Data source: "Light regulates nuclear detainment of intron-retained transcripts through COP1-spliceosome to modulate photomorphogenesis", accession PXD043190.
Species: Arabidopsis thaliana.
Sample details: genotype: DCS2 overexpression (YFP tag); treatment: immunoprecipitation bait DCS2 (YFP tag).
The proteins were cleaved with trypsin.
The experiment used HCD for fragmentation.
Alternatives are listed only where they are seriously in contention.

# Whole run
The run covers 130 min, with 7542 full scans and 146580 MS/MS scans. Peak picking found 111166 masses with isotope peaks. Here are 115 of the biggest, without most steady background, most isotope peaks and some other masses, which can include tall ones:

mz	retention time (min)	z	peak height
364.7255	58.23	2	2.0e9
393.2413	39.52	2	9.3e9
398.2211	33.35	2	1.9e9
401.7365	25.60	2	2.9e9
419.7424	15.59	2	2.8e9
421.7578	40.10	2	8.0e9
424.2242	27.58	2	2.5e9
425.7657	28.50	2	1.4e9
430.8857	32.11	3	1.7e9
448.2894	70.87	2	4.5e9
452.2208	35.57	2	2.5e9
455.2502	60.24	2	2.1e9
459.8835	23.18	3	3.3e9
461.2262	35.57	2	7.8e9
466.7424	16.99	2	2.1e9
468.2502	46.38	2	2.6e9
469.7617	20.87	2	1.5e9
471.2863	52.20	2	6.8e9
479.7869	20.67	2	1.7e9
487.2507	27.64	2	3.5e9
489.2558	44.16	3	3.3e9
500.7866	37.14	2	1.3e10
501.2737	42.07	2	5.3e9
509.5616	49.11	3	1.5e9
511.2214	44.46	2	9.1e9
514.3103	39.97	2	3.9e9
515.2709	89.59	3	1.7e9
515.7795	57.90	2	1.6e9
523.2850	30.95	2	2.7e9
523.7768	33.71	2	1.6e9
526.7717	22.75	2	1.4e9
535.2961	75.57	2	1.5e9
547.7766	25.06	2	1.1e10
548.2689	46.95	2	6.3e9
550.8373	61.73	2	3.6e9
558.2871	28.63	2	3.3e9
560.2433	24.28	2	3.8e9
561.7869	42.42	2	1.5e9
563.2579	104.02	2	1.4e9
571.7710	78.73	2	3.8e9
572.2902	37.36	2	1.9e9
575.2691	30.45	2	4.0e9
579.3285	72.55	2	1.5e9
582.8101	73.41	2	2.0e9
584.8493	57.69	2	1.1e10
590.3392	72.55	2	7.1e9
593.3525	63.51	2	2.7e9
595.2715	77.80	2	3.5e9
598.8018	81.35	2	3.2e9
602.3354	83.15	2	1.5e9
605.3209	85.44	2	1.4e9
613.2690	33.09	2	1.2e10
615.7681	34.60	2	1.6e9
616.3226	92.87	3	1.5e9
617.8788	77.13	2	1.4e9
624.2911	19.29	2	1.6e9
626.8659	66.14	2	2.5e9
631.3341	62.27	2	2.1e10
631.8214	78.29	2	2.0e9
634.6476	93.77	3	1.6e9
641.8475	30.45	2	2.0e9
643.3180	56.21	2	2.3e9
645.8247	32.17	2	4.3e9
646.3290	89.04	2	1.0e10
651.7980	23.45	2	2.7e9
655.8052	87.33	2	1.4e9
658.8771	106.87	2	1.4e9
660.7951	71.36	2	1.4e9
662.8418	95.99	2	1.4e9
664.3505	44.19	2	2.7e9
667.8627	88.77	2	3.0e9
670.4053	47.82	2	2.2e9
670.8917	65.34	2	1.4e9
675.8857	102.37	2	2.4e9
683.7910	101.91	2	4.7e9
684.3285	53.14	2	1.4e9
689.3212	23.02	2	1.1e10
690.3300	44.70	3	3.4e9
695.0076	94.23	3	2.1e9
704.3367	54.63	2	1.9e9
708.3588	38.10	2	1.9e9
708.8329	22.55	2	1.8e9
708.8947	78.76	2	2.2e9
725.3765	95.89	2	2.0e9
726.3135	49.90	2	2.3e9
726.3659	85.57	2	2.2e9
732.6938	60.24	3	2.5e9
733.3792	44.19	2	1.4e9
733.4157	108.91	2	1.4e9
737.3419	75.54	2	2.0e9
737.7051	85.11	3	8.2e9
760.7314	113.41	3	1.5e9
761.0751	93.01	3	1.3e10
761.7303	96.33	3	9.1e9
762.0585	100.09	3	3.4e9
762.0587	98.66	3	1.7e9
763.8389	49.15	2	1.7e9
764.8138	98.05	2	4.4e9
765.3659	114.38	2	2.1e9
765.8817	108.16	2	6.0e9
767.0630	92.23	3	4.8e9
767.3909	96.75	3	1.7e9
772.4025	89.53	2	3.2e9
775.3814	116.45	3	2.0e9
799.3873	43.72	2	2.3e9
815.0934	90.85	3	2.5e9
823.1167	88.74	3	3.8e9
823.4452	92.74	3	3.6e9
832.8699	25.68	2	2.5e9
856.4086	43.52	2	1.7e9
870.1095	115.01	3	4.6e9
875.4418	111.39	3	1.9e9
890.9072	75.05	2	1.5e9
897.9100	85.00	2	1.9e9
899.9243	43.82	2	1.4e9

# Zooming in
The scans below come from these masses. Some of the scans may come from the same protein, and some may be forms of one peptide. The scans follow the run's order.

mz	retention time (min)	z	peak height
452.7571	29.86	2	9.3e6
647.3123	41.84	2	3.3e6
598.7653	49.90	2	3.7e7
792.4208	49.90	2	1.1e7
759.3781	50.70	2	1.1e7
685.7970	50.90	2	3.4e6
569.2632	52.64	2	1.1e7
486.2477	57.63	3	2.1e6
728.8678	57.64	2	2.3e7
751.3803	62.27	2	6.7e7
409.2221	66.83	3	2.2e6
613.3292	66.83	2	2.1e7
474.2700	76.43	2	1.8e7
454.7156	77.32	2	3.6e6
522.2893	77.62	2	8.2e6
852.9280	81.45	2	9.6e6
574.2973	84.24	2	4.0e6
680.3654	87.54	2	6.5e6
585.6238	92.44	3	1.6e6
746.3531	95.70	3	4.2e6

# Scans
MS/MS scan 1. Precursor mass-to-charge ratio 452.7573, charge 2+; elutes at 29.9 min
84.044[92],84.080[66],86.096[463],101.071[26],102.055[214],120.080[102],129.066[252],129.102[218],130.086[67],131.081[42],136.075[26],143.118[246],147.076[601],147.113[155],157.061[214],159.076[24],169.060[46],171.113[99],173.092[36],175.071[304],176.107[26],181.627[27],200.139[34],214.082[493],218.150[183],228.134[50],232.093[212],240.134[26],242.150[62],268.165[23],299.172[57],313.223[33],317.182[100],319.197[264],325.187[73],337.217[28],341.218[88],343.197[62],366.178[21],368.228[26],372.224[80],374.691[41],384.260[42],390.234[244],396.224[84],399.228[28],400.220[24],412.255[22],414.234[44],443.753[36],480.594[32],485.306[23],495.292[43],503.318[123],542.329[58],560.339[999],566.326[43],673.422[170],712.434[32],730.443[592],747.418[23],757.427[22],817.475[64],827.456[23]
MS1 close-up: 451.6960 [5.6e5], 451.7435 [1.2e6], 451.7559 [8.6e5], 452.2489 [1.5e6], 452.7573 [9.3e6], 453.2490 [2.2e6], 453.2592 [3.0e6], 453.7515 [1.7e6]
Assigned peaks:
| m/z | ion |
|---|---|
| 147.11 | y1 +K |
| 218.15 | y2 +A |
| 319.20 | y3 +T |
| 390.23 | y4 +A |
| 503.32 | y5 +L |
| 560.34 | y6 +G |
| 673.42 | y7 +L |
| 337.22 | y7(2+) |
| 730.44 | y8 +G |
| 817.48 | y9 +S |
| 175.07 | b2 +SS |
| 232.09 | b3 +G |
| 129.10 | y1-H2O |
| 130.09 | y1-NH3 |
| 200.14 | y2-H2O |
| 372.22 | y4-H2O |
| 485.31 | y5-H2O |
| 542.33 | y6-H2O |
| 712.43 | y8-H2O |
| 157.06 | b2-H2O |
| 214.08 | b3-H2O |
| 147.08 | a2 |
| 443.75 | precursor-H2O(2+) |
| 143.12 | internal-GL-CO |
| 171.11 | internal-GL |
| 173.09 | internal-AT |
| 228.13 | internal-GLG |
| 242.15 | internal-GLA |
| 341.22 | internal-GLGL |
| 343.20 | internal-GLAT |
| 84.08 | immonium K-NH3 |
| 86.10 | immonium L/I |
Proposed peptide: SSGLGLATAK
Confidence: 99%
Protein: Protochlorophyllide reductase B, chloroplastic (PORB, P21218) (or a close relative)

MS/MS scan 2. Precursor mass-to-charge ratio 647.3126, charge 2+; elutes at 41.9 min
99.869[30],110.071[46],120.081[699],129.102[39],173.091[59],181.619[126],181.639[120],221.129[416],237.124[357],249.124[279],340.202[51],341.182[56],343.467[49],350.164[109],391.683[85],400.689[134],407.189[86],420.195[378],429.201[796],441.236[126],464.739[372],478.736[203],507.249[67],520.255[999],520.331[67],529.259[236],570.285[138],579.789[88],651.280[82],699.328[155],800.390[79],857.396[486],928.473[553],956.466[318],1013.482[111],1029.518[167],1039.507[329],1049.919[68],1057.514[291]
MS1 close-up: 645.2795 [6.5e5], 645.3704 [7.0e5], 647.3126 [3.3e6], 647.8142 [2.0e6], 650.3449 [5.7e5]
Assigned peaks:
| m/z | ion |
|---|---|
| 237.12 | y2 +FA |
| 441.24 | b3 +RFH |
| 570.29 | b4 +E |
| 699.33 | b5 +E |
| 350.16 | b5(2+) |
| 400.69 | b6(2+) +T |
| 857.40 | b7 +G |
| 429.20 | b7(2+) |
| 956.47 | b8 +V |
| 478.74 | b8(2+) |
| 1057.51 | b9 +T |
| 529.26 | b9(2+) |
| 391.68 | b6-H2O(2+) |
| 420.20 | b7-H2O(2+) |
| 1039.51 | b9-H2O |
| 520.26 | b9-H2O(2+) |
| 928.47 | a8 |
| 1029.52 | a9 |
| 221.13 | internal-TF-CO |
| 249.12 | internal-TF |
| 110.07 | immonium H |
| 120.08 | immonium F |
Proposed peptide: RFHEETGVTFA
Confidence: 99%
Protein: Protochlorophyllide reductase B, chloroplastic (PORB, P21218)

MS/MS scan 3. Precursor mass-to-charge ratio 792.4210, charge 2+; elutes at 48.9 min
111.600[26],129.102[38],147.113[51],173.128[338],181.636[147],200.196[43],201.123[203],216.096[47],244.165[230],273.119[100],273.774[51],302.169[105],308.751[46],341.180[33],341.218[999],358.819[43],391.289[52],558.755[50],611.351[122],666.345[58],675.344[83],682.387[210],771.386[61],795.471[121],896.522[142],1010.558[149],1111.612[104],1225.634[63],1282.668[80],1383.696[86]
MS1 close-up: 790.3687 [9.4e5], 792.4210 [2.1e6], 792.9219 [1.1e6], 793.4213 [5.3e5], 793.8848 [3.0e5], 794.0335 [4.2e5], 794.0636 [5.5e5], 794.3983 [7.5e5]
Assigned peaks:
| m/z | ion |
|---|---|
| 147.11 | y1 +K |
| 244.17 | y2 +P |
| 341.22 | y3 +P |
| 611.35 | y6 +GNV |
| 682.39 | y7 +A |
| 795.47 | y8 +L |
| 896.52 | y9 +T |
| 1010.56 | y10 +N |
| 1111.61 | y11 +T |
| 1225.63 | y12 +N |
| 1282.67 | y13 +G |
| 201.12 | b2 +SI |
| 302.17 | b3 +T |
| 129.10 | y1-H2O |
| 341.18 | b4-H2O |
| 173.13 | a2 |
| 216.10 | internal-NT |
| 273.12 | internal-TGN |
Proposed peptide: SITGNTNTLAGNVPPK
Confidence: 99%
Protein: Protochlorophyllide reductase B, chloroplastic (PORB, P21218) (or a close relative)

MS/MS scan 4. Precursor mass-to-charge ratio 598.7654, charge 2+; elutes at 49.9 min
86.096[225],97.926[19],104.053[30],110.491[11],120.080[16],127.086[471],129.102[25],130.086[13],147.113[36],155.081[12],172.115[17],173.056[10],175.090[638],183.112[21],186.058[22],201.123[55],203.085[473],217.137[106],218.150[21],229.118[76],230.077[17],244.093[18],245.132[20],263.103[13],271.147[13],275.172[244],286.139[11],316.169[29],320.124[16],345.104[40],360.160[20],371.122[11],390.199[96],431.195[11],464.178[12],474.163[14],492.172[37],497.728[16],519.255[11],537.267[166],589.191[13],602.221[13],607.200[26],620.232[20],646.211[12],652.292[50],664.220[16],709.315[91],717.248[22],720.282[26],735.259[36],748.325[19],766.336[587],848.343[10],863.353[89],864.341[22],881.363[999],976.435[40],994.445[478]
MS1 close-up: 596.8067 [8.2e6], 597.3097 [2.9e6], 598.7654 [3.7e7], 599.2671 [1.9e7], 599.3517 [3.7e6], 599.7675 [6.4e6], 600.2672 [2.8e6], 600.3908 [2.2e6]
Assigned peaks:
| m/z | ion |
|---|---|
| 147.11 | y1 +K |
| 218.15 | y2 +A |
| 275.17 | y3 +G |
| 390.20 | y4 +D |
| 537.27 | y5 +F |
| 652.29 | y6 +D |
| 709.32 | y7 +G |
| 766.34 | y8 +G |
| 881.36 | y9 +D |
| 994.45 | y10 +I |
| 497.73 | y10(2+) |
| 203.09 | b2 +AM |
| 316.17 | b3 +I |
| 431.20 | b4 +D |
| 129.10 | y1-H2O |
| 130.09 | y1-NH3 |
| 201.12 | y2-NH3 |
| 519.26 | y5-H2O |
| 748.33 | y8-H2O |
| 863.35 | y9-H2O |
| 864.34 | y9-NH3 |
| 976.44 | y10-H2O |
| 175.09 | a2 |
| 173.06 | internal-DG |
| 217.14 | internal-MI-CO |
| 229.12 | internal-ID |
| 230.08 | internal-DGG |
| 244.09 | internal-DGA |
| 245.13 | internal-MI |
| 263.10 | internal-DF |
| 286.14 | internal-IDG |
| 320.12 | internal-GDF |
| 345.10 | internal-DGGD |
| 360.16 | internal-MID |
| 86.10 | immonium L/I |
| 104.05 | immonium M |
| 120.08 | immonium F |
Proposed peptide: AMIDGGDFDGAK
Confidence: 99%
Protein: Protochlorophyllide reductase B, chloroplastic (PORB, P21218)

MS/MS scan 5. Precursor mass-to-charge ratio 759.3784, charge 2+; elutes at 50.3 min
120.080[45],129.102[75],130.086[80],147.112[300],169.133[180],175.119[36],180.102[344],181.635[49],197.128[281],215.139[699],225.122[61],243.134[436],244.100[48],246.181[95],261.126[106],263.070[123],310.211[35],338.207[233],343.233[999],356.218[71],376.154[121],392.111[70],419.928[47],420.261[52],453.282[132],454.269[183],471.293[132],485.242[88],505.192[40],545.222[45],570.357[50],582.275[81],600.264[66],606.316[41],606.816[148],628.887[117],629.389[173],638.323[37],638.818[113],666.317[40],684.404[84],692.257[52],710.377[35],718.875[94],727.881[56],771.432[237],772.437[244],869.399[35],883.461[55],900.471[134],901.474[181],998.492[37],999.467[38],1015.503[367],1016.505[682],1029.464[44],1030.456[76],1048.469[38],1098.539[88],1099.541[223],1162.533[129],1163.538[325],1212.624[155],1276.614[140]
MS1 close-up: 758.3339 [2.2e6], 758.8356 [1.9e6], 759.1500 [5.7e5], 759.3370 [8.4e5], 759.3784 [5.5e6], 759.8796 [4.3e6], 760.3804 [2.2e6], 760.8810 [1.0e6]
Assigned peaks:
| m/z | ion |
|---|---|
| 147.11 | y1 +K |
| 246.18 | y2 +V |
| 343.23 | y3 +P |
| 471.29 | y4 +Q |
| 570.36 | y5 +V |
| 684.40 | y6 +N |
| 771.43 | y7 +S |
| 900.47 | y8 +E |
| 1015.50 | y9 +D |
| 1162.53 | y10 +M[Oxidation] |
| 243.13 | b2 +EI |
| 356.22 | b3 +L |
| 129.10 | y1-H2O |
| 130.09 | y1-NH3 |
| 453.28 | y4-H2O |
| 454.27 | y4-NH3 |
| 1098.54 | y10-CH4SO |
| 225.12 | b2-H2O |
| 338.21 | b3-H2O |
| 485.24 | b4-H2O |
| 600.26 | b5-H2O |
| 1029.46 | b9-H2O |
| 215.14 | a2 |
| 169.13 | internal-PV-CO |
| 197.13 | internal-PV |
| 261.13 | internal-LM[Oxidation] |
| 263.07 | internal-M[Oxidation]D |
| 376.15 | internal-LM[Oxidation]D |
| 392.11 | internal-M[Oxidation]DE |
| 505.19 | internal-LM[Oxidation]DE |
Proposed peptide: EILM[Oxidation]DESNVQPVK
Confidence: 99%
Protein: Serine/threonine-protein phosphatase PP2A-3 catalytic subunit (PP2A3, Q07100) (or a close relative)

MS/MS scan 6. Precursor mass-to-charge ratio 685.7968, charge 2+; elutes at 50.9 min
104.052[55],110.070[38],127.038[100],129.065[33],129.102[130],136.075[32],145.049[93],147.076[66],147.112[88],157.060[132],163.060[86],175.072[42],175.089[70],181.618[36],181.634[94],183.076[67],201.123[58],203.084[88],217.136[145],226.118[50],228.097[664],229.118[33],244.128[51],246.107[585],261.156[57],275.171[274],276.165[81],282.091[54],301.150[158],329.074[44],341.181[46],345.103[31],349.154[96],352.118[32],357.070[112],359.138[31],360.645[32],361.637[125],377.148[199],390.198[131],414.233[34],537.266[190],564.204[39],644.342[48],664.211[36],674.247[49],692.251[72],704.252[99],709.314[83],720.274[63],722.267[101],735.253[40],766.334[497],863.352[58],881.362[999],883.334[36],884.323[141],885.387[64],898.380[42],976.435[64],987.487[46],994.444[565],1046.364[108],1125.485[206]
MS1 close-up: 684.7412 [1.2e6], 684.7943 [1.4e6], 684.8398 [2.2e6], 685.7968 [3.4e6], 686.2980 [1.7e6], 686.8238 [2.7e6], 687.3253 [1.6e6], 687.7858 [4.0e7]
Relative to scan 4, the neutral mass is about 174.06 Da heavier. Shared peaks include scan 4's y1, y3, y4, y5, y7, y8, y9 and y10. Moved by the same mass: scan 4's b2 to 377.15 (b4 here).
Assigned peaks:
| m/z | ion |
|---|---|
| 147.11 | y1 +K |
| 275.17 | y3 +GA |
| 390.20 | y4 +D |
| 537.27 | y5 +F |
| 709.31 | y7 +GD |
| 766.33 | y8 +G |
| 881.36 | y9 +D |
| 994.44 | y10 +I |
| 1125.49 | y11 +M |
| 175.07 | b2 +SS |
| 246.11 | b3 +A |
| 377.15 | b4 +M |
| 129.10 | y1-H2O |
| 201.12 | y2-NH3 |
| 863.35 | y9-H2O |
| 976.44 | y10-H2O |
| 157.06 | b2-H2O |
| 228.10 | b3-H2O |
| 359.14 | b4-H2O |
| 147.08 | a2 |
| 349.15 | a4 |
| 129.07 | internal-GA |
| 175.09 | internal-AM-CO |
| 203.08 | internal-AM |
| 229.12 | internal-ID |
| 345.10 | internal-DGGD |
| 104.05 | immonium M |
Proposed peptide: SSAMIDGGDFDGAK
Confidence: 99%
Protein: Protochlorophyllide reductase B, chloroplastic (PORB, P21218)

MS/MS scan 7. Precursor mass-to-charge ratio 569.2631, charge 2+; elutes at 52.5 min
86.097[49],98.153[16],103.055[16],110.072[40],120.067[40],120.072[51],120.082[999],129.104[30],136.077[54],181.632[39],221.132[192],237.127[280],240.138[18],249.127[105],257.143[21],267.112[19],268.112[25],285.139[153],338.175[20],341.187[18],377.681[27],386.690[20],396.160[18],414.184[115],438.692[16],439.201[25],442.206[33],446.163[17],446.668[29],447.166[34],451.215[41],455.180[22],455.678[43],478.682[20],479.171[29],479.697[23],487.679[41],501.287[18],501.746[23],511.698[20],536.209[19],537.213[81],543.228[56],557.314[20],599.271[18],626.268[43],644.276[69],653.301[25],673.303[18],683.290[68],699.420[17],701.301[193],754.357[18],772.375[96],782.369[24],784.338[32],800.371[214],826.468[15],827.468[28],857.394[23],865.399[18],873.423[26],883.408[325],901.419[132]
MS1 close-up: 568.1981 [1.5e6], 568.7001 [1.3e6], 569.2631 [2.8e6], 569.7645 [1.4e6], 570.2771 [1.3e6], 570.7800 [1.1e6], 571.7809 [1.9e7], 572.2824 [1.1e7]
Relative to scan 2, this peptide measures about 156.10 Da lighter. The peaks in common include that scan's y2. Moved by the same mass: scan 2's b3 to 285.14 (b2 here), b4 to 414.18 (b3 here), b5 to 543.23 (b4 here), b7 to 701.30 (b6 here), b8 to 800.37 (b7 here).
Assigned peaks:
| m/z | ion |
|---|---|
| 237.13 | y2 +FA |
| 338.18 | y3 +T |
| 285.14 | b2 +FH |
| 414.18 | b3 +E |
| 543.23 | b4 +E |
| 644.28 | b5 +T |
| 701.30 | b6 +G |
| 800.37 | b7 +V |
| 901.42 | b8 +T |
| 451.22 | b8(2+) |
| 626.27 | b5-H2O |
| 683.29 | b6-H2O |
| 883.41 | b8-H2O |
| 442.21 | b8-H2O(2+) |
| 257.14 | a2 |
| 673.30 | a6 |
| 772.38 | a7 |
| 873.42 | a8 |
| 221.13 | internal-TF-CO |
| 249.13 | internal-TF |
| 267.11 | internal-HE |
| 396.16 | internal-HEE |
| 110.07 | immonium H |
| 120.08 | immonium F |
Proposed peptide: FHEETGVTFA
Confidence: 99%
Protein: Protochlorophyllide reductase B, chloroplastic (PORB, P21218)

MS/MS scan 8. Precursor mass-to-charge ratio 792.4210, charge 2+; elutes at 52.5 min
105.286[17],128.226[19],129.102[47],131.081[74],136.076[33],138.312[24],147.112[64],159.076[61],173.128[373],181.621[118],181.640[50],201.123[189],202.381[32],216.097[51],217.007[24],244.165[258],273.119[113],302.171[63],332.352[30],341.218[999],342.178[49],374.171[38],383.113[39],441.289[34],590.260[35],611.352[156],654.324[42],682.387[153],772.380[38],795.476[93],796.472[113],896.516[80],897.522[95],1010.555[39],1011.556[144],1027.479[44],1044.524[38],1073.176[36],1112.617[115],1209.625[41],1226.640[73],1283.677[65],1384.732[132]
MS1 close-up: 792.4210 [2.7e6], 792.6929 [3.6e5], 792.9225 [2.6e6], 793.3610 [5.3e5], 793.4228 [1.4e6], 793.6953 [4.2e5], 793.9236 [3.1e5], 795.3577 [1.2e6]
The same precursor as scan 3, but 4 min later. Recurring here: that scan's y1, y2, y3, y6, y7, y8, y9 and y10.
Assigned peaks:
| m/z | ion |
|---|---|
| 147.11 | y1 +K |
| 244.17 | y2 +P |
| 341.22 | y3 +P |
| 611.35 | y6 +GNV |
| 682.39 | y7 +A |
| 795.48 | y8 +L |
| 896.52 | y9 +T |
| 1010.56 | y10 +N |
| 201.12 | b2 +SI |
| 302.17 | b3 +T |
| 129.10 | y1-H2O |
| 173.13 | a2 |
| 131.08 | internal-TG-CO |
| 159.08 | internal-TG |
| 216.10 | internal-NT |
| 273.12 | internal-TGN |
| 342.18 | internal-AGNV |
Proposed peptide: SITGNTNTLAGNVPPK
Confidence: 99%
Protein: Protochlorophyllide reductase B, chloroplastic (PORB, P21218) (or a close relative)

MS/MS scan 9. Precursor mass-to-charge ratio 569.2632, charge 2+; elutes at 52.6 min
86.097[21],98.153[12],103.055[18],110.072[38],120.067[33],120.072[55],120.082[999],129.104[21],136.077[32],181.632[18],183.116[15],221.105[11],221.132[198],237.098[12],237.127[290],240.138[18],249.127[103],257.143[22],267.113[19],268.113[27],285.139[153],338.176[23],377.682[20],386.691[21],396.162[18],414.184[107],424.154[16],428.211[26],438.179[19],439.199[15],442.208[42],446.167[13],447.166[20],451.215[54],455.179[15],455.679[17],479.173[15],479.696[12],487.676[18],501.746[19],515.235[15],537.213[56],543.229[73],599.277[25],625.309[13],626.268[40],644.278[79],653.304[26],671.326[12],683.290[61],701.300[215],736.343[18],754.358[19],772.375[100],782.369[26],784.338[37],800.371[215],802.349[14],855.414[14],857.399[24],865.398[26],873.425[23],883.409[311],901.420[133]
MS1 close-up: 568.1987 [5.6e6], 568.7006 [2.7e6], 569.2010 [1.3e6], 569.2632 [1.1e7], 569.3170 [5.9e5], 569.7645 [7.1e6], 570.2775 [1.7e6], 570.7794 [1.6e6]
Same precursor as scan 7 and at about the same time. The peaks in common include scan 7's b4, b5, b6, b7, b8, b8(2+), y2 and y3.
Assigned peaks:
| m/z | ion |
|---|---|
| 237.13 | y2 +FA |
| 338.18 | y3 +T |
| 285.14 | b2 +FH |
| 414.18 | b3 +E |
| 543.23 | b4 +E |
| 644.28 | b5 +T |
| 701.30 | b6 +G |
| 800.37 | b7 +V |
| 901.42 | b8 +T |
| 451.22 | b8(2+) |
| 626.27 | b5-H2O |
| 683.29 | b6-H2O |
| 883.41 | b8-H2O |
| 442.21 | b8-H2O(2+) |
| 257.14 | a2 |
| 515.24 | a4 |
| 772.38 | a7 |
| 873.43 | a8 |
| 221.13 | internal-TF-CO |
| 249.13 | internal-TF |
| 267.11 | internal-HE |
| 110.07 | immonium H |
| 120.08 | immonium F |
Proposed peptide: FHEETGVTFA
Confidence: 99%
Protein: Protochlorophyllide reductase B, chloroplastic (PORB, P21218)

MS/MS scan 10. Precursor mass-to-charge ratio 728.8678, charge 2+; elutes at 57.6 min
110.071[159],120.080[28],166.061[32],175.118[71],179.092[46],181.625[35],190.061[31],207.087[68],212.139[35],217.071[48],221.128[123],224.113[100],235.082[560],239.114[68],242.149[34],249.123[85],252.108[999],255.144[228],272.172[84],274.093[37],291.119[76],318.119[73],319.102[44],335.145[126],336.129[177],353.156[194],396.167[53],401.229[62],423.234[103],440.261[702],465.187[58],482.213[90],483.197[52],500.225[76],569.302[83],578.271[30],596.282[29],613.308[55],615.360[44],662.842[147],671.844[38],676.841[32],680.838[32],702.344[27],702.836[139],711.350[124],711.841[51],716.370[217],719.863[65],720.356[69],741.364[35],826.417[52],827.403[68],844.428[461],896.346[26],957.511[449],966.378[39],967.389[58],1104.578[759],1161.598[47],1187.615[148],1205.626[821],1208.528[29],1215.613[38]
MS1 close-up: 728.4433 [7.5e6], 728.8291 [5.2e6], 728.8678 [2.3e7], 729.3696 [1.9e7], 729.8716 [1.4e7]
Assigned peaks:
| m/z | ion |
|---|---|
| 175.12 | y1 +R |
| 272.17 | y2 +P |
| 440.26 | y4 +PA |
| 569.30 | y5 +E |
| 716.37 | y6 +F |
| 844.43 | y7 +Q |
| 957.51 | y8 +I |
| 1104.58 | y9 +F |
| 1205.63 | y10 +T |
| 671.84 | y11(2+) +H |
| 252.11 | b2 +NH |
| 353.16 | b3 +T |
| 500.23 | b4 +F |
| 613.31 | b5 +I |
| 741.36 | b6 +Q |
| 255.14 | y2-NH3 |
| 423.23 | y4-NH3 |
| 826.42 | y7-H2O |
| 827.40 | y7-NH3 |
| 1187.62 | y10-H2O |
| 662.84 | y11-H2O(2+) |
| 235.08 | b2-NH3 |
| 335.15 | b3-H2O |
| 336.13 | b3-NH3 |
| 482.21 | b4-H2O |
| 483.20 | b4-NH3 |
| 596.28 | b5-NH3 |
| 224.11 | a2 |
| 719.86 | precursor-H2O(2+) |
| 720.36 | precursor-NH3(2+) |
| 221.13 | internal-TF-CO |
| 239.11 | internal-HT |
| 242.15 | internal-IQ |
| 249.12 | internal-TF |
| 110.07 | immonium H |
| 120.08 | immonium F |
Proposed peptide: NHTFIQFEPAPR
Confidence: 99%
Protein: Serine/threonine-protein phosphatase PP2A-3 catalytic subunit (PP2A3, Q07100) (or a close relative)

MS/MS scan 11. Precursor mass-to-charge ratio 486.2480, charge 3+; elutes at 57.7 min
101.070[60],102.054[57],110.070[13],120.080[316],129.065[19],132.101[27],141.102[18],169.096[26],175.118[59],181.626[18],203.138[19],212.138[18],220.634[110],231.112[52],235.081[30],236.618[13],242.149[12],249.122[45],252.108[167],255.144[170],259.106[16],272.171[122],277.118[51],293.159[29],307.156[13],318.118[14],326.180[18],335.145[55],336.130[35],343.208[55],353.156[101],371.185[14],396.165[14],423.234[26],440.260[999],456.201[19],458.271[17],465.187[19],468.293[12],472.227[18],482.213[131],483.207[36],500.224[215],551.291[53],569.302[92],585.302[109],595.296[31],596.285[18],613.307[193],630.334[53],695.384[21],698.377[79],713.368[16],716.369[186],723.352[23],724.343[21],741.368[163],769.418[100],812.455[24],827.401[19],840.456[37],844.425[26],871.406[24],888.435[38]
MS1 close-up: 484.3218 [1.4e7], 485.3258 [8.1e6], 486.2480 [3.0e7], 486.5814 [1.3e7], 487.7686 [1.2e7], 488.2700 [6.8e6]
The same neutral mass as scan 10, in a different charge state and at about the same time. The peaks in common include scan 10's b5, b6, y1, y2, y4, y5, y6 and y7.
Assigned peaks:
| m/z | ion |
|---|---|
| 175.12 | y1 +R |
| 272.17 | y2 +P |
| 343.21 | y3 +A |
| 440.26 | y4 +P |
| 220.63 | y4(2+) |
| 569.30 | y5 +E |
| 716.37 | y6 +F |
| 844.43 | y7 +Q |
| 252.11 | b2 +NH |
| 353.16 | b3 +T |
| 500.22 | b4 +F |
| 613.31 | b5 +I |
| 307.16 | b5(2+) |
| 741.37 | b6 +Q |
| 371.19 | b6(2+) |
| 888.44 | b7 +F |
| 255.14 | y2-NH3 |
| 326.18 | y3-NH3 |
| 423.23 | y4-NH3 |
| 551.29 | y5-H2O |
| 827.40 | y7-NH3 |
| 235.08 | b2-NH3 |
| 335.15 | b3-H2O |
| 336.13 | b3-NH3 |
| 482.21 | b4-H2O |
| 595.30 | b5-H2O |
| 596.29 | b5-NH3 |
| 723.35 | b6-H2O |
| 724.34 | b6-NH3 |
| 871.41 | b7-NH3 |
| 472.23 | a4 |
| 713.37 | a6 |
| 141.10 | internal-PA-CO |
| 169.10 | internal-PA |
| 231.11 | internal-TF-H2O |
| 242.15 | internal-IQ |
| 249.12 | internal-TF |
| 259.11 | internal-FE-H2O |
| 277.12 | internal-FE |
| 101.07 | immonium Q |
| 102.05 | immonium E |
| 110.07 | immonium H |
| 120.08 | immonium F |
Proposed peptide: NHTFIQFEPAPR
Confidence: 99%
Protein: Serine/threonine-protein phosphatase PP2A-3 catalytic subunit (PP2A3, Q07100) (or a close relative)

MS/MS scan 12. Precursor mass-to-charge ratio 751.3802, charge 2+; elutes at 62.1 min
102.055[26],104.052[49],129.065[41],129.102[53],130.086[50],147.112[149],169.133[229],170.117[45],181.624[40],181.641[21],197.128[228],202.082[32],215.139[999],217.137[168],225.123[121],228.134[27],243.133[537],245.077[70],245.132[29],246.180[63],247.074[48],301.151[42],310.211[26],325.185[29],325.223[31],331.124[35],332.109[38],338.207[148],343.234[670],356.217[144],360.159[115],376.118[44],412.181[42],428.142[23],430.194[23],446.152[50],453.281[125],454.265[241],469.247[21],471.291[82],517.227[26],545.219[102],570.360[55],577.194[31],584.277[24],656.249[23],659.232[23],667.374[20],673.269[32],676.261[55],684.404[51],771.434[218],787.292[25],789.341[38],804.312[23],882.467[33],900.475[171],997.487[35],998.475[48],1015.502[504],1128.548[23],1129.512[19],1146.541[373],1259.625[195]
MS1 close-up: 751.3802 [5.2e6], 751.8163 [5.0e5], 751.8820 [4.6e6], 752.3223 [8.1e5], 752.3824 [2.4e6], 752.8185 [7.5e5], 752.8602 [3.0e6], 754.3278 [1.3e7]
Compared with scan 5, the neutral mass is about 16.00 Da lighter. Recurring here: that scan's y2, y3, y4, y5, y6, y7, y8 and y9. Moved by the same mass: scan 5's y10 to 1146.54.
Assigned peaks:
| m/z | ion |
|---|---|
| 147.11 | y1 +K |
| 246.18 | y2 +V |
| 343.23 | y3 +P |
| 471.29 | y4 +Q |
| 570.36 | y5 +V |
| 684.40 | y6 +N |
| 771.43 | y7 +S |
| 900.48 | y8 +E |
| 1015.50 | y9 +D |
| 1146.54 | y10 +M |
| 1259.63 | y11 +L |
| 243.13 | b2 +EI |
| 356.22 | b3 +L |
| 129.10 | y1-H2O |
| 130.09 | y1-NH3 |
| 325.22 | y3-H2O |
| 453.28 | y4-H2O |
| 454.27 | y4-NH3 |
| 667.37 | y6-NH3 |
| 882.47 | y8-H2O |
| 997.49 | y9-H2O |
| 998.48 | y9-NH3 |
| 1129.51 | y10-NH3 |
| 225.12 | b2-H2O |
| 338.21 | b3-H2O |
| 469.25 | b4-H2O |
| 584.28 | b5-H2O |
| 102.06 | a1 |
| 215.14 | a2 |
| 169.13 | internal-PV-CO |
| 197.13 | internal-PV |
| 202.08 | internal-SN |
| 217.14 | internal-LM-CO |
| 228.13 | internal-VQ |
| 245.08 | internal-DE |
| 245.13 | internal-LM |
| 247.07 | internal-MD |
| 301.15 | internal-SNV |
| 325.19 | internal-VQP |
| 331.12 | internal-ESN |
| 332.11 | internal-DES |
| 360.16 | internal-LMD |
| 376.12 | internal-MDE |
| 430.19 | internal-ESNV |
| 446.15 | internal-DESN |
| 104.05 | immonium M |
Proposed peptide: EILMDESNVQPVK
Confidence: 99%
Protein: Serine/threonine-protein phosphatase PP2A-3 catalytic subunit (PP2A3, Q07100) (or a close relative)

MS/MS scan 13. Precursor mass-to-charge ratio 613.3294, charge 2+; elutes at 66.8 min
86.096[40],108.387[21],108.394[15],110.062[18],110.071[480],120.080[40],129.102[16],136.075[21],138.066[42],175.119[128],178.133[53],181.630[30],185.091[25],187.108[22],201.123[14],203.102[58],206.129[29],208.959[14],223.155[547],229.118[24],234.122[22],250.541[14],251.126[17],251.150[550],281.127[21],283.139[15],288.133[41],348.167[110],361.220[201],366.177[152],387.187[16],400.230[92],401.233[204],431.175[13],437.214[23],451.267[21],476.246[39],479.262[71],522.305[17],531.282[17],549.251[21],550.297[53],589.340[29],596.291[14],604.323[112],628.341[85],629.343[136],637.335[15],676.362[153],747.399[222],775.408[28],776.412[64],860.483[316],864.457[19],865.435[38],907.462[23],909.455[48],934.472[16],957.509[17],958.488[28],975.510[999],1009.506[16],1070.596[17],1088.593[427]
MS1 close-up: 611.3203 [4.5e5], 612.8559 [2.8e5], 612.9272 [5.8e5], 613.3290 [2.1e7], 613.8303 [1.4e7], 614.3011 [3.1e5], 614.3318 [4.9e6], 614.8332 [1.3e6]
Assigned peaks:
| m/z | ion |
|---|---|
| 175.12 | y1 +R |
| 361.22 | y3 +SV |
| 476.25 | y4 +D |
| 676.36 | y6 +SL |
| 747.40 | y7 +A |
| 860.48 | y8 +L |
| 975.51 | y9 +D |
| 1088.59 | y10 +L |
| 251.15 | b2 +HL |
| 366.18 | b3 +D |
| 479.26 | b4 +L |
| 550.30 | b5 +A |
| 637.34 | b6 +S |
| 865.44 | b8 +LD |
| 958.49 | y9-NH3 |
| 348.17 | b3-H2O |
| 223.16 | a2 |
| 451.27 | a4 |
| 522.31 | a5 |
| 604.32 | precursor-H2O(2+) |
| 187.11 | internal-SV |
| 201.12 | internal-SL |
| 229.12 | internal-LD |
| 387.19 | internal-DLAS |
| 86.10 | immonium L/I |
| 110.07 | immonium H |
Proposed peptide: HLDLASLDSVR
Confidence: 99%
Protein: Protochlorophyllide reductase B, chloroplastic (PORB, P21218) (or a close relative)

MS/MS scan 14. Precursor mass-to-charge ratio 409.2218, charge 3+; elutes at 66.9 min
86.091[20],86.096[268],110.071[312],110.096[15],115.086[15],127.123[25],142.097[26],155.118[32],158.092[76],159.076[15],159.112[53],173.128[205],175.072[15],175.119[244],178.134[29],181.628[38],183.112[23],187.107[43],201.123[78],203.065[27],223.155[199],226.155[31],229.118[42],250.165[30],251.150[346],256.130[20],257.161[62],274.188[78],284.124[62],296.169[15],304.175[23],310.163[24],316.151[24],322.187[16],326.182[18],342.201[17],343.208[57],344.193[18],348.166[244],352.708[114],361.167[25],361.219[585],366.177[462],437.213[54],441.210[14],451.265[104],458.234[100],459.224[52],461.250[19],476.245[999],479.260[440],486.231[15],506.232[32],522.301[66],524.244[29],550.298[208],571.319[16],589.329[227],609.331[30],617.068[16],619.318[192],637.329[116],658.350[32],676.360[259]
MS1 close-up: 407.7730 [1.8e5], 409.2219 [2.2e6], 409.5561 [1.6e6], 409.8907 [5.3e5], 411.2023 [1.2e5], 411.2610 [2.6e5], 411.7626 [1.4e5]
Same neutral mass as scan 13, in a different charge state and at about the same time. Shared peaks include that scan's b3, b4, b5, b6, y1, y3, y4 and y6.
Assigned peaks:
| m/z | ion |
|---|---|
| 175.12 | y1 +R |
| 274.19 | y2 +V |
| 361.22 | y3 +S |
| 476.25 | y4 +D |
| 589.33 | y5 +L |
| 676.36 | y6 +S |
| 251.15 | b2 +HL |
| 366.18 | b3 +D |
| 479.26 | b4 +L |
| 550.30 | b5 +A |
| 637.33 | b6 +S |
| 158.09 | y1-NH3 |
| 257.16 | y2-NH3 |
| 343.21 | y3-H2O |
| 344.19 | y3-NH3 |
| 458.23 | y4-H2O |
| 459.22 | y4-NH3 |
| 571.32 | y5-H2O |
| 658.35 | y6-H2O |
| 348.17 | b3-H2O |
| 461.25 | b4-H2O |
| 619.32 | b6-H2O |
| 310.16 | b6-H2O(2+) |
| 223.16 | a2 |
| 451.27 | a4 |
| 522.30 | a5 |
| 609.33 | a6 |
| 159.08 | internal-AS |
| 159.11 | internal-SV-CO |
| 173.13 | internal-SL-CO |
| 175.07 | internal-DS-CO |
| 183.11 | internal-SL-H2O |
| 187.11 | internal-SV |
| 201.12 | internal-SL |
| 203.07 | internal-DS |
| 229.12 | internal-LD |
| 316.15 | internal-SLD |
| 342.20 | internal-LDL |
| 86.10 | immonium L/I |
| 110.07 | immonium H |
Proposed peptide: HLDLASLDSVR
Confidence: 99%
Protein: Protochlorophyllide reductase B, chloroplastic (PORB, P21218) (or a close relative)

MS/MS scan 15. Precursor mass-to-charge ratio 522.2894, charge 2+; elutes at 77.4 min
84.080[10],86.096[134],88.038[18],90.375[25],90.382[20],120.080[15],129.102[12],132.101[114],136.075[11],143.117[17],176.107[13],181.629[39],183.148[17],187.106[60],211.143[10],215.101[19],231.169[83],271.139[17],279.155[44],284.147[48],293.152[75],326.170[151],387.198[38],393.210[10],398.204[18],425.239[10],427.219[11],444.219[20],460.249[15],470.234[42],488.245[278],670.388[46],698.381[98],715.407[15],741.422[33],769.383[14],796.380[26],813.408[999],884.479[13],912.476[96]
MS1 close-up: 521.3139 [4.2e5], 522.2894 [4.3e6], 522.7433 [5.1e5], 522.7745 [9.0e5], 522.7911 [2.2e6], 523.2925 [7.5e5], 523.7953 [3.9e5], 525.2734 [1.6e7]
Assigned peaks:
| m/z | ion |
|---|---|
| 132.10 | y1 +L |
| 231.17 | y2 +V |
| 387.20 | b3 +RTE |
| 488.25 | b4 +T |
| 293.15 | b5(2+) +P |
| 698.38 | b6 +L |
| 813.41 | b7 +D |
| 912.48 | b8 +V |
| 470.23 | b4-H2O |
| 284.15 | b5-H2O(2+) |
| 796.38 | b7-NH3 |
| 398.20 | b7-H2O(2+) |
| 460.25 | a4 |
| 670.39 | a6 |
| 884.48 | a8 |
| 183.15 | internal-PL-CO |
| 187.11 | internal-DV-CO |
| 211.14 | internal-PL |
| 215.10 | internal-DV |
| 326.17 | internal-PLD |
| 425.24 | internal-PLDV |
| 427.22 | internal-TPLD |
| 86.10 | immonium L/I |
| 88.04 | immonium D |
Proposed peptide: RTETPLDVL
Confidence: 99%
Protein: Protochlorophyllide reductase B, chloroplastic (PORB, P21218)

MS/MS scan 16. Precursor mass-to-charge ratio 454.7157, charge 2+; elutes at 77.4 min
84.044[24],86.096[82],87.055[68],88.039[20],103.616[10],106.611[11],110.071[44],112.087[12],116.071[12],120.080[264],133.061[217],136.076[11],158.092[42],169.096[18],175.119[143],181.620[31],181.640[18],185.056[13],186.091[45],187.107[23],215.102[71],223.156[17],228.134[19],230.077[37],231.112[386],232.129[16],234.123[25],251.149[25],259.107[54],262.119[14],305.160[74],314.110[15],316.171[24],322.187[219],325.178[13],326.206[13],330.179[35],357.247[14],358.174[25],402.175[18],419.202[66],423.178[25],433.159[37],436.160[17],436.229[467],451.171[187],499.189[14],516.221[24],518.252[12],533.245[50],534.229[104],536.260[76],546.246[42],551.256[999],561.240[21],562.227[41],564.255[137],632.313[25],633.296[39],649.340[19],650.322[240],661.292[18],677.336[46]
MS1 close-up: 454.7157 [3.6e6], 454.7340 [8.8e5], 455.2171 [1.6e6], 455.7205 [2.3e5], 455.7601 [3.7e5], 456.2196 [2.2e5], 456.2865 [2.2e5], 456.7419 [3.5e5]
Assigned peaks:
| m/z | ion |
|---|---|
| 175.12 | y1 +R |
| 322.19 | y2 +F |
| 436.23 | y3 +N |
| 551.26 | y4 +D |
| 650.32 | y5 +V |
| 259.11 | b2 +[Gln->pyro-Glu]-QF |
| 358.17 | b3 +V |
| 158.09 | y1-NH3 |
| 305.16 | y2-NH3 |
| 419.20 | y3-NH3 |
| 533.25 | y4-H2O |
| 534.23 | y4-NH3 |
| 632.31 | y5-H2O |
| 633.30 | y5-NH3 |
| 84.04 | a1 |
| 231.11 | a2 |
| 330.18 | a3 |
| 187.11 | internal-VD-CO |
| 215.10 | internal-VD |
| 230.08 | internal-DN |
| 234.12 | internal-NF-CO |
| 262.12 | internal-NF |
| 87.06 | immonium N |
| 88.04 | immonium D |
| 112.09 | immonium R-NH3 |
| 120.08 | immonium F |
Proposed peptide: [Gln->pyro-Glu]-QFVDNFR
Confidence: 99%
Protein: Protochlorophyllide reductase B, chloroplastic (PORB, P21218) (or a close relative)

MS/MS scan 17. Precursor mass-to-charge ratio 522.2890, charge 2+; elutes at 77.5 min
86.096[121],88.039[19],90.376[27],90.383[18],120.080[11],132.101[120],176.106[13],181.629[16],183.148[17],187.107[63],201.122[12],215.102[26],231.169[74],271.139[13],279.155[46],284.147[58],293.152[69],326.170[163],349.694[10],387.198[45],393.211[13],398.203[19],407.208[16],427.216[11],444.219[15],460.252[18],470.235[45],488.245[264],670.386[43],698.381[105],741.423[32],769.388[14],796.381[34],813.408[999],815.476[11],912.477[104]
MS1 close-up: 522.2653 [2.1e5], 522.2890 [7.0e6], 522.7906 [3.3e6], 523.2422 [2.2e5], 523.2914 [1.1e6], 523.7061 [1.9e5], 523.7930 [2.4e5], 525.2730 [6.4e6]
The same precursor as scan 15 and at about the same time. Recurring here: that scan's b3, b4, b5(2+), b6, b7, b8, y1 and y2.
Assigned peaks:
| m/z | ion |
|---|---|
| 132.10 | y1 +L |
| 231.17 | y2 +V |
| 387.20 | b3 +RTE |
| 488.25 | b4 +T |
| 293.15 | b5(2+) +P |
| 698.38 | b6 +L |
| 349.69 | b6(2+) |
| 813.41 | b7 +D |
| 407.21 | b7(2+) |
| 912.48 | b8 +V |
| 470.24 | b4-H2O |
| 284.15 | b5-H2O(2+) |
| 796.38 | b7-NH3 |
| 398.20 | b7-H2O(2+) |
| 460.25 | a4 |
| 670.39 | a6 |
| 187.11 | internal-DV-CO |
| 215.10 | internal-DV |
| 326.17 | internal-PLD |
| 427.22 | internal-TPLD |
| 86.10 | immonium L/I |
| 88.04 | immonium D |
Proposed peptide: RTETPLDVL
Confidence: 99%
Protein: Protochlorophyllide reductase B, chloroplastic (PORB, P21218)

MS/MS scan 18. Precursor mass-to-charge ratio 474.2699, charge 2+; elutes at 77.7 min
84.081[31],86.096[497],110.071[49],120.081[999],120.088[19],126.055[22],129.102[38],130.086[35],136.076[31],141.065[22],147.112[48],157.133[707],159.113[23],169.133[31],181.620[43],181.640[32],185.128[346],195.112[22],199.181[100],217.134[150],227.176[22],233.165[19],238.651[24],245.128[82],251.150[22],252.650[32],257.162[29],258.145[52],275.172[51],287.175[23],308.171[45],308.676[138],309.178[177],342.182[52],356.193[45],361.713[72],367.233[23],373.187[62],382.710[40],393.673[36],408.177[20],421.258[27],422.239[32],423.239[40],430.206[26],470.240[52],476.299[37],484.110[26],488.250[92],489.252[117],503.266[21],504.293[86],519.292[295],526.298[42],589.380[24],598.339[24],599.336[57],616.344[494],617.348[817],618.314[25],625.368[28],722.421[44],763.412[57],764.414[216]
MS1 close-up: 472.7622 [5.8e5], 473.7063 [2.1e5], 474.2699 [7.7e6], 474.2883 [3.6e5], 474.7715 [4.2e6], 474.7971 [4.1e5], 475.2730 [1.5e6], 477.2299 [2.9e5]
Assigned peaks:
| m/z | ion |
|---|---|
| 147.11 | y1 +K |
| 275.17 | y2 +Q |
| 422.24 | y3 +F |
| 519.29 | y4 +P |
| 616.34 | y5 +P |
| 308.68 | y5(2+) |
| 763.41 | y6 +F |
| 185.13 | b2 +AL |
| 526.30 | b5 +FPP |
| 129.10 | y1-H2O |
| 130.09 | y1-NH3 |
| 257.16 | y2-H2O |
| 258.15 | y2-NH3 |
| 157.13 | a2 |
| 195.11 | internal-PP |
| 217.13 | internal-FP-CO |
| 245.13 | internal-FP |
| 342.18 | internal-FPP |
| 373.19 | internal-PFQ |
| 470.24 | internal-PPFQ |
| 489.25 | internal-FPPF |
| 84.08 | immonium K-NH3 |
| 86.10 | immonium L/I |
| 120.08 | immonium F |
Proposed peptide: ALFPPFQK
Confidence: 99%
Protein: Protochlorophyllide reductase B, chloroplastic (PORB, P21218)

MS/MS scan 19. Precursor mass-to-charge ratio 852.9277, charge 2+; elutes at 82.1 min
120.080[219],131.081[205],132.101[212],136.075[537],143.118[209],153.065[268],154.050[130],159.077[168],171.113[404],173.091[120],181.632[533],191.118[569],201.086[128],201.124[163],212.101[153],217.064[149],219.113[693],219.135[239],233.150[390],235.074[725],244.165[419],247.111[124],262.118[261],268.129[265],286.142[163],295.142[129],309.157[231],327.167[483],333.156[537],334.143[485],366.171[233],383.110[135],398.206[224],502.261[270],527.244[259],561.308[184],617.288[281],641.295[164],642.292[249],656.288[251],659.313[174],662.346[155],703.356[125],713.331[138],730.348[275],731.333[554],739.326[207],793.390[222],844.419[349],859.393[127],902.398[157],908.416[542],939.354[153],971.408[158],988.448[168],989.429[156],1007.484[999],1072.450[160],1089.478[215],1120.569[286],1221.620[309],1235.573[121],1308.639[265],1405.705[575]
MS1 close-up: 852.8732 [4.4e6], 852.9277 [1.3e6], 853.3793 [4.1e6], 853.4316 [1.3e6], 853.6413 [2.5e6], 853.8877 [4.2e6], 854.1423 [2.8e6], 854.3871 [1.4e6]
Assigned peaks:
| m/z | ion |
|---|---|
| 244.17 | y2 +PK |
| 561.31 | y5 +GPY |
| 662.35 | y6 +T |
| 793.39 | y7 +M |
| 908.42 | y8 +D |
| 1007.48 | y9 +V |
| 1120.57 | y10 +I |
| 1221.62 | y11 +T |
| 1308.64 | y12 +S |
| 1405.71 | y13 +P |
| 703.36 | y13(2+) |
| 171.11 | b2 +VA |
| 143.12 | a2 |
| 844.42 | precursor-NH3(2+) |
| 136.08 | immonium Y |
Proposed peptide: VAEPSTIVDMTGPYPK
Confidence: 99%
Protein: Threonylcarbamoyl-AMP synthase (At3g01920, A0A1I9LM38)

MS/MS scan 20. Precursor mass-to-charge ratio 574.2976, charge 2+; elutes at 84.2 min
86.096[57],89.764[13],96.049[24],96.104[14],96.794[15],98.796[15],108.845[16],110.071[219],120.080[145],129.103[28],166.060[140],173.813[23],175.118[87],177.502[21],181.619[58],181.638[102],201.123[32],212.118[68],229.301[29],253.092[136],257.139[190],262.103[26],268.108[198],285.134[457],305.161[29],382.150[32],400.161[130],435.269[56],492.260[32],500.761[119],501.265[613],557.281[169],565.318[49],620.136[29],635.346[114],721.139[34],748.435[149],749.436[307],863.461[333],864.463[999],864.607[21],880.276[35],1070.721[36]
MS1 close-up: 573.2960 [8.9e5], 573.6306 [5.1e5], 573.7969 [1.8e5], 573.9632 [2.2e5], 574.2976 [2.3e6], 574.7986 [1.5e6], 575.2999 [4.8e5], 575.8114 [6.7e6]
Assigned peaks:
| m/z | ion |
|---|---|
| 175.12 | y1 +R |
| 435.27 | y3 +LF |
| 635.35 | y5 +AE |
| 748.44 | y6 +L |
| 863.46 | y7 +D |
| 500.76 | y8(2+) +H |
| 285.13 | b2 +FH |
| 400.16 | b3 +D |
| 305.16 | y2-NH3 |
| 382.15 | b3-H2O |
| 257.14 | a2 |
| 86.10 | immonium L/I |
| 110.07 | immonium H |
| 120.08 | immonium F |
Proposed peptide: FHDLAELFR
Confidence: 99%
Protein: Serine/threonine-protein phosphatase PP2A-3 catalytic subunit (PP2A3, Q07100) (or a close relative)

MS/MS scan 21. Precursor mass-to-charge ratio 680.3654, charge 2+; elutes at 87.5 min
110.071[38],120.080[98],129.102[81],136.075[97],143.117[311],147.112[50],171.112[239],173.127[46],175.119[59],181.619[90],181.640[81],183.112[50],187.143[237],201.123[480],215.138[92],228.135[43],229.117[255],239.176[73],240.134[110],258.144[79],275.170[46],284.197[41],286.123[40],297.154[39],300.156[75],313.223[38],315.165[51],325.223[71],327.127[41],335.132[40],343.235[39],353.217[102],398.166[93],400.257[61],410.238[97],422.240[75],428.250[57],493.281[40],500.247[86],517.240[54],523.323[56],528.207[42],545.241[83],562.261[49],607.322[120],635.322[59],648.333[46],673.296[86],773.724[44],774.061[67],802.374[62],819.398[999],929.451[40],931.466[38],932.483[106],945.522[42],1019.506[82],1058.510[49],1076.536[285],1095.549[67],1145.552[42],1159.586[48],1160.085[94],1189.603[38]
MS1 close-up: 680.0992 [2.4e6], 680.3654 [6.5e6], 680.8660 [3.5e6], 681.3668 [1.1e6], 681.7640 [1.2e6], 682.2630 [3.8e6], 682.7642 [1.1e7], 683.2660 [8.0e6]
Assigned peaks:
| m/z | ion |
|---|---|
| 147.11 | y1 +K |
| 275.17 | y2 +Q |
| 422.24 | y3 +F |
| 493.28 | y4 +A |
| 607.32 | y5 +N |
| 819.40 | y7 +PD |
| 932.48 | y8 +I |
| 1019.51 | y9 +S |
| 1076.54 | y10 +G |
| 1189.60 | y11 +L |
| 171.11 | b2 +GL |
| 284.20 | b3 +L |
| 428.25 | b5 +GS |
| 129.10 | y1-H2O |
| 258.14 | y2-NH3 |
| 802.37 | y7-NH3 |
| 1058.51 | y10-H2O |
| 410.24 | b5-H2O |
| 523.32 | b6-H2O |
| 143.12 | a2 |
| 400.26 | a5 |
| 173.13 | internal-SI-CO |
| 183.11 | internal-SI-H2O |
| 201.12 | internal-SI |
| 327.13 | internal-PDN |
| 398.17 | internal-PDNA |
| 673.30 | internal-PDNAFQ |
| 120.08 | immonium F |
Proposed peptide: GLLGSIPDNAFQK
Confidence: 99%
Protein: Protein RETICULATA-RELATED 6, chloroplastic (RER6, Q8RWG3) (or a close relative)

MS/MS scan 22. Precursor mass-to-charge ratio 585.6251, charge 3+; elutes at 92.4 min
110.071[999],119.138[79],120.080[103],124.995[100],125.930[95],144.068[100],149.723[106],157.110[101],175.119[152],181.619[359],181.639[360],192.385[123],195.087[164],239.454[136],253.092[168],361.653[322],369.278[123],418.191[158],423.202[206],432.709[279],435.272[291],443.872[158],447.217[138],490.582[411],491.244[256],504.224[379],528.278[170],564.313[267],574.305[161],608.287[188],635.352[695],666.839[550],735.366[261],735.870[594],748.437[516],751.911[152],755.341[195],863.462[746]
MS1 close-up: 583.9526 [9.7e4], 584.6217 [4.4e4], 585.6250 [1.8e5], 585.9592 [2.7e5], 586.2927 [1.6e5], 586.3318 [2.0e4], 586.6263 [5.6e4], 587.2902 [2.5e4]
Against scan 20, this peptide measures about 607.27 Da heavier. Recurring here: that scan's y1, y3, y5, y6 and y7.
Assigned peaks:
| m/z | ion |
|---|---|
| 175.12 | y1 +R |
| 435.27 | y3 +LF |
| 564.31 | y4 +E |
| 635.35 | y5 +A |
| 748.44 | y6 +L |
| 863.46 | y7 +D |
| 574.31 | y9(2+) +FH |
| 666.84 | y11(2+) +GQ |
| 735.37 | y12(2+) +H |
| 490.58 | y12(3+) |
| 528.28 | y13(3+) +I |
| 423.20 | b4 |
| 608.29 | b6 +GQ |
| 755.34 | b7 +F |
| 504.22 | b9(2+) +HD |
| 157.11 | y1-H2O |
| 195.09 | internal-HG |
| 253.09 | internal-HD |
| 110.07 | immonium H |
| 120.08 | immonium F |
Proposed peptide: GDIHGQFHDLAELFR
Confidence: 99%
Protein: Serine/threonine-protein phosphatase PP2A-3 catalytic subunit (PP2A3, Q07100) (or a close relative)

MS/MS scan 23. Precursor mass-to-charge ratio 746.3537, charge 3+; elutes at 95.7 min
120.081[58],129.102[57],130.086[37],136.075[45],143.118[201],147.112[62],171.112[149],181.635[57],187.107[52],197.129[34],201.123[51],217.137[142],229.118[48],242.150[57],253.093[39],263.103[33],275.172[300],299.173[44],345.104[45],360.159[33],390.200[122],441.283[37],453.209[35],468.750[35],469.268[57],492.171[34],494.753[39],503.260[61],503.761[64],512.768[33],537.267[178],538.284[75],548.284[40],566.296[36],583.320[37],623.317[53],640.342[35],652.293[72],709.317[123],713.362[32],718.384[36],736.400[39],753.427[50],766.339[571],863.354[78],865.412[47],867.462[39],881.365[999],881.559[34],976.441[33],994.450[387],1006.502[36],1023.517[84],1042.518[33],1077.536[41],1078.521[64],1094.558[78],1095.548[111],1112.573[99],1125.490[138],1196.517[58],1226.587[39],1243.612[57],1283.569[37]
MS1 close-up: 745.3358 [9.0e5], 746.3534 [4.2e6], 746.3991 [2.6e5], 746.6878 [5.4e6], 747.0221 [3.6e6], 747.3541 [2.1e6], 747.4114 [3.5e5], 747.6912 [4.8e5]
Relative to scan 6, the neutral mass is about 866.46 Da heavier. The peaks in common include scan 6's y3, y4, y5, y7, y8, y9, y10 and y11. Shifted by that mass: scan 6's b3 to 1112.57 (b13 here), b4 to 1243.61 (b14 here).
Assigned peaks:
| m/z | ion |
|---|---|
| 147.11 | y1 +K |
| 275.17 | y3 +GA |
| 390.20 | y4 +D |
| 537.27 | y5 +F |
| 652.29 | y6 +D |
| 709.32 | y7 +G |
| 766.34 | y8 +G |
| 881.37 | y9 +D |
| 994.45 | y10 +I |
| 1125.49 | y11 +M |
| 1196.52 | y12 +A |
| 1283.57 | y13 +S |
| 171.11 | b2 +GL |
| 242.15 | b3 +A |
| 299.17 | b4 +G |
| 583.32 | b7 +GLN |
| 640.34 | b8 +G |
| 753.43 | b9 +L |
| 867.46 | b10 +N |
| 1112.57 | b13 +SSA |
| 1243.61 | b14 +M |
| 129.10 | y1-H2O |
| 130.09 | y1-NH3 |
| 201.12 | y2-NH3 |
| 863.35 | y9-H2O |
| 976.44 | y10-H2O |
| 566.30 | b7-NH3 |
| 623.32 | b8-NH3 |
| 736.40 | b9-NH3 |
| 1023.52 | b12-H2O |
| 1094.56 | b13-H2O |
| 1095.55 | b13-NH3 |
| 1226.59 | b14-NH3 |
| 143.12 | a2 |
| 229.12 | internal-ID |
| 263.10 | internal-DF |
| 345.10 | internal-DGGD |
| 360.16 | internal-MID |
| 120.08 | immonium F |
Proposed peptide: GLAGGLNGLNSSAMIDGGDFDGAK
Confidence: 99%
Protein: Protochlorophyllide reductase B, chloroplastic (PORB, P21218)

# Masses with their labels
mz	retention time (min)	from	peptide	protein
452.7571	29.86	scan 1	SSGLGLATAK	PORB (or a close relative)
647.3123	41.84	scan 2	RFHEETGVTFA	PORB
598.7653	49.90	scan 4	AMIDGGDFDGAK	PORB
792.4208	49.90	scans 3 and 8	SITGNTNTLAGNVPPK	PORB (or a close relative)
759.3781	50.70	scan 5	EILM[Oxidation]DESNVQPVK	PP2A3 (or a close relative)
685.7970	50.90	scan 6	SSAMIDGGDFDGAK	PORB
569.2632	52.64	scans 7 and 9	FHEETGVTFA	PORB
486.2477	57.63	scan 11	NHTFIQFEPAPR	PP2A3 (or a close relative)
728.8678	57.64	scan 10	NHTFIQFEPAPR	PP2A3 (or a close relative)
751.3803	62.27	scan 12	EILMDESNVQPVK	PP2A3 (or a close relative)
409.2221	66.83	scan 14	HLDLASLDSVR	PORB (or a close relative)
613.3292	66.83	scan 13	HLDLASLDSVR	PORB (or a close relative)
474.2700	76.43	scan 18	ALFPPFQK	PORB
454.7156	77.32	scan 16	[Gln->pyro-Glu]-QFVDNFR	PORB (or a close relative)
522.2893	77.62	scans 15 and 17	RTETPLDVL	PORB
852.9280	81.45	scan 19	VAEPSTIVDMTGPYPK	Threonylcarbamoyl-AMP synthase (A0A1I9LM38)
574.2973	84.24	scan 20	FHDLAELFR	PP2A3 (or a close relative)
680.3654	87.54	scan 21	GLLGSIPDNAFQK	RER6 (or a close relative)
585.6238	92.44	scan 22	GDIHGQFHDLAELFR	PP2A3 (or a close relative)
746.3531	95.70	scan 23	GLAGGLNGLNSSAMIDGGDFDGAK	PORB

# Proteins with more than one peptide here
- Scans 1, 2, 3, 4, 6, 7, 8, 9, 13, 14, 15, 16, 17, 18 and 23: 11 peptides of Protochlorophyllide reductase B, chloroplastic (PORB, P21218). These scans cover residues 97-106, 144-170, 228-243, 251-274, 293-303 and 325-332 of its 401 residues. 4 of the peptides could also come from a close relative.
- Scans 5, 10, 11, 12, 20 and 22: 4 peptides of Serine/threonine-protein phosphatase PP2A-3 catalytic subunit (PP2A3, Q07100). These scans cover residues 41-53, 60-74 and 287-298 of its 313 residues. Each could also come from a close relative.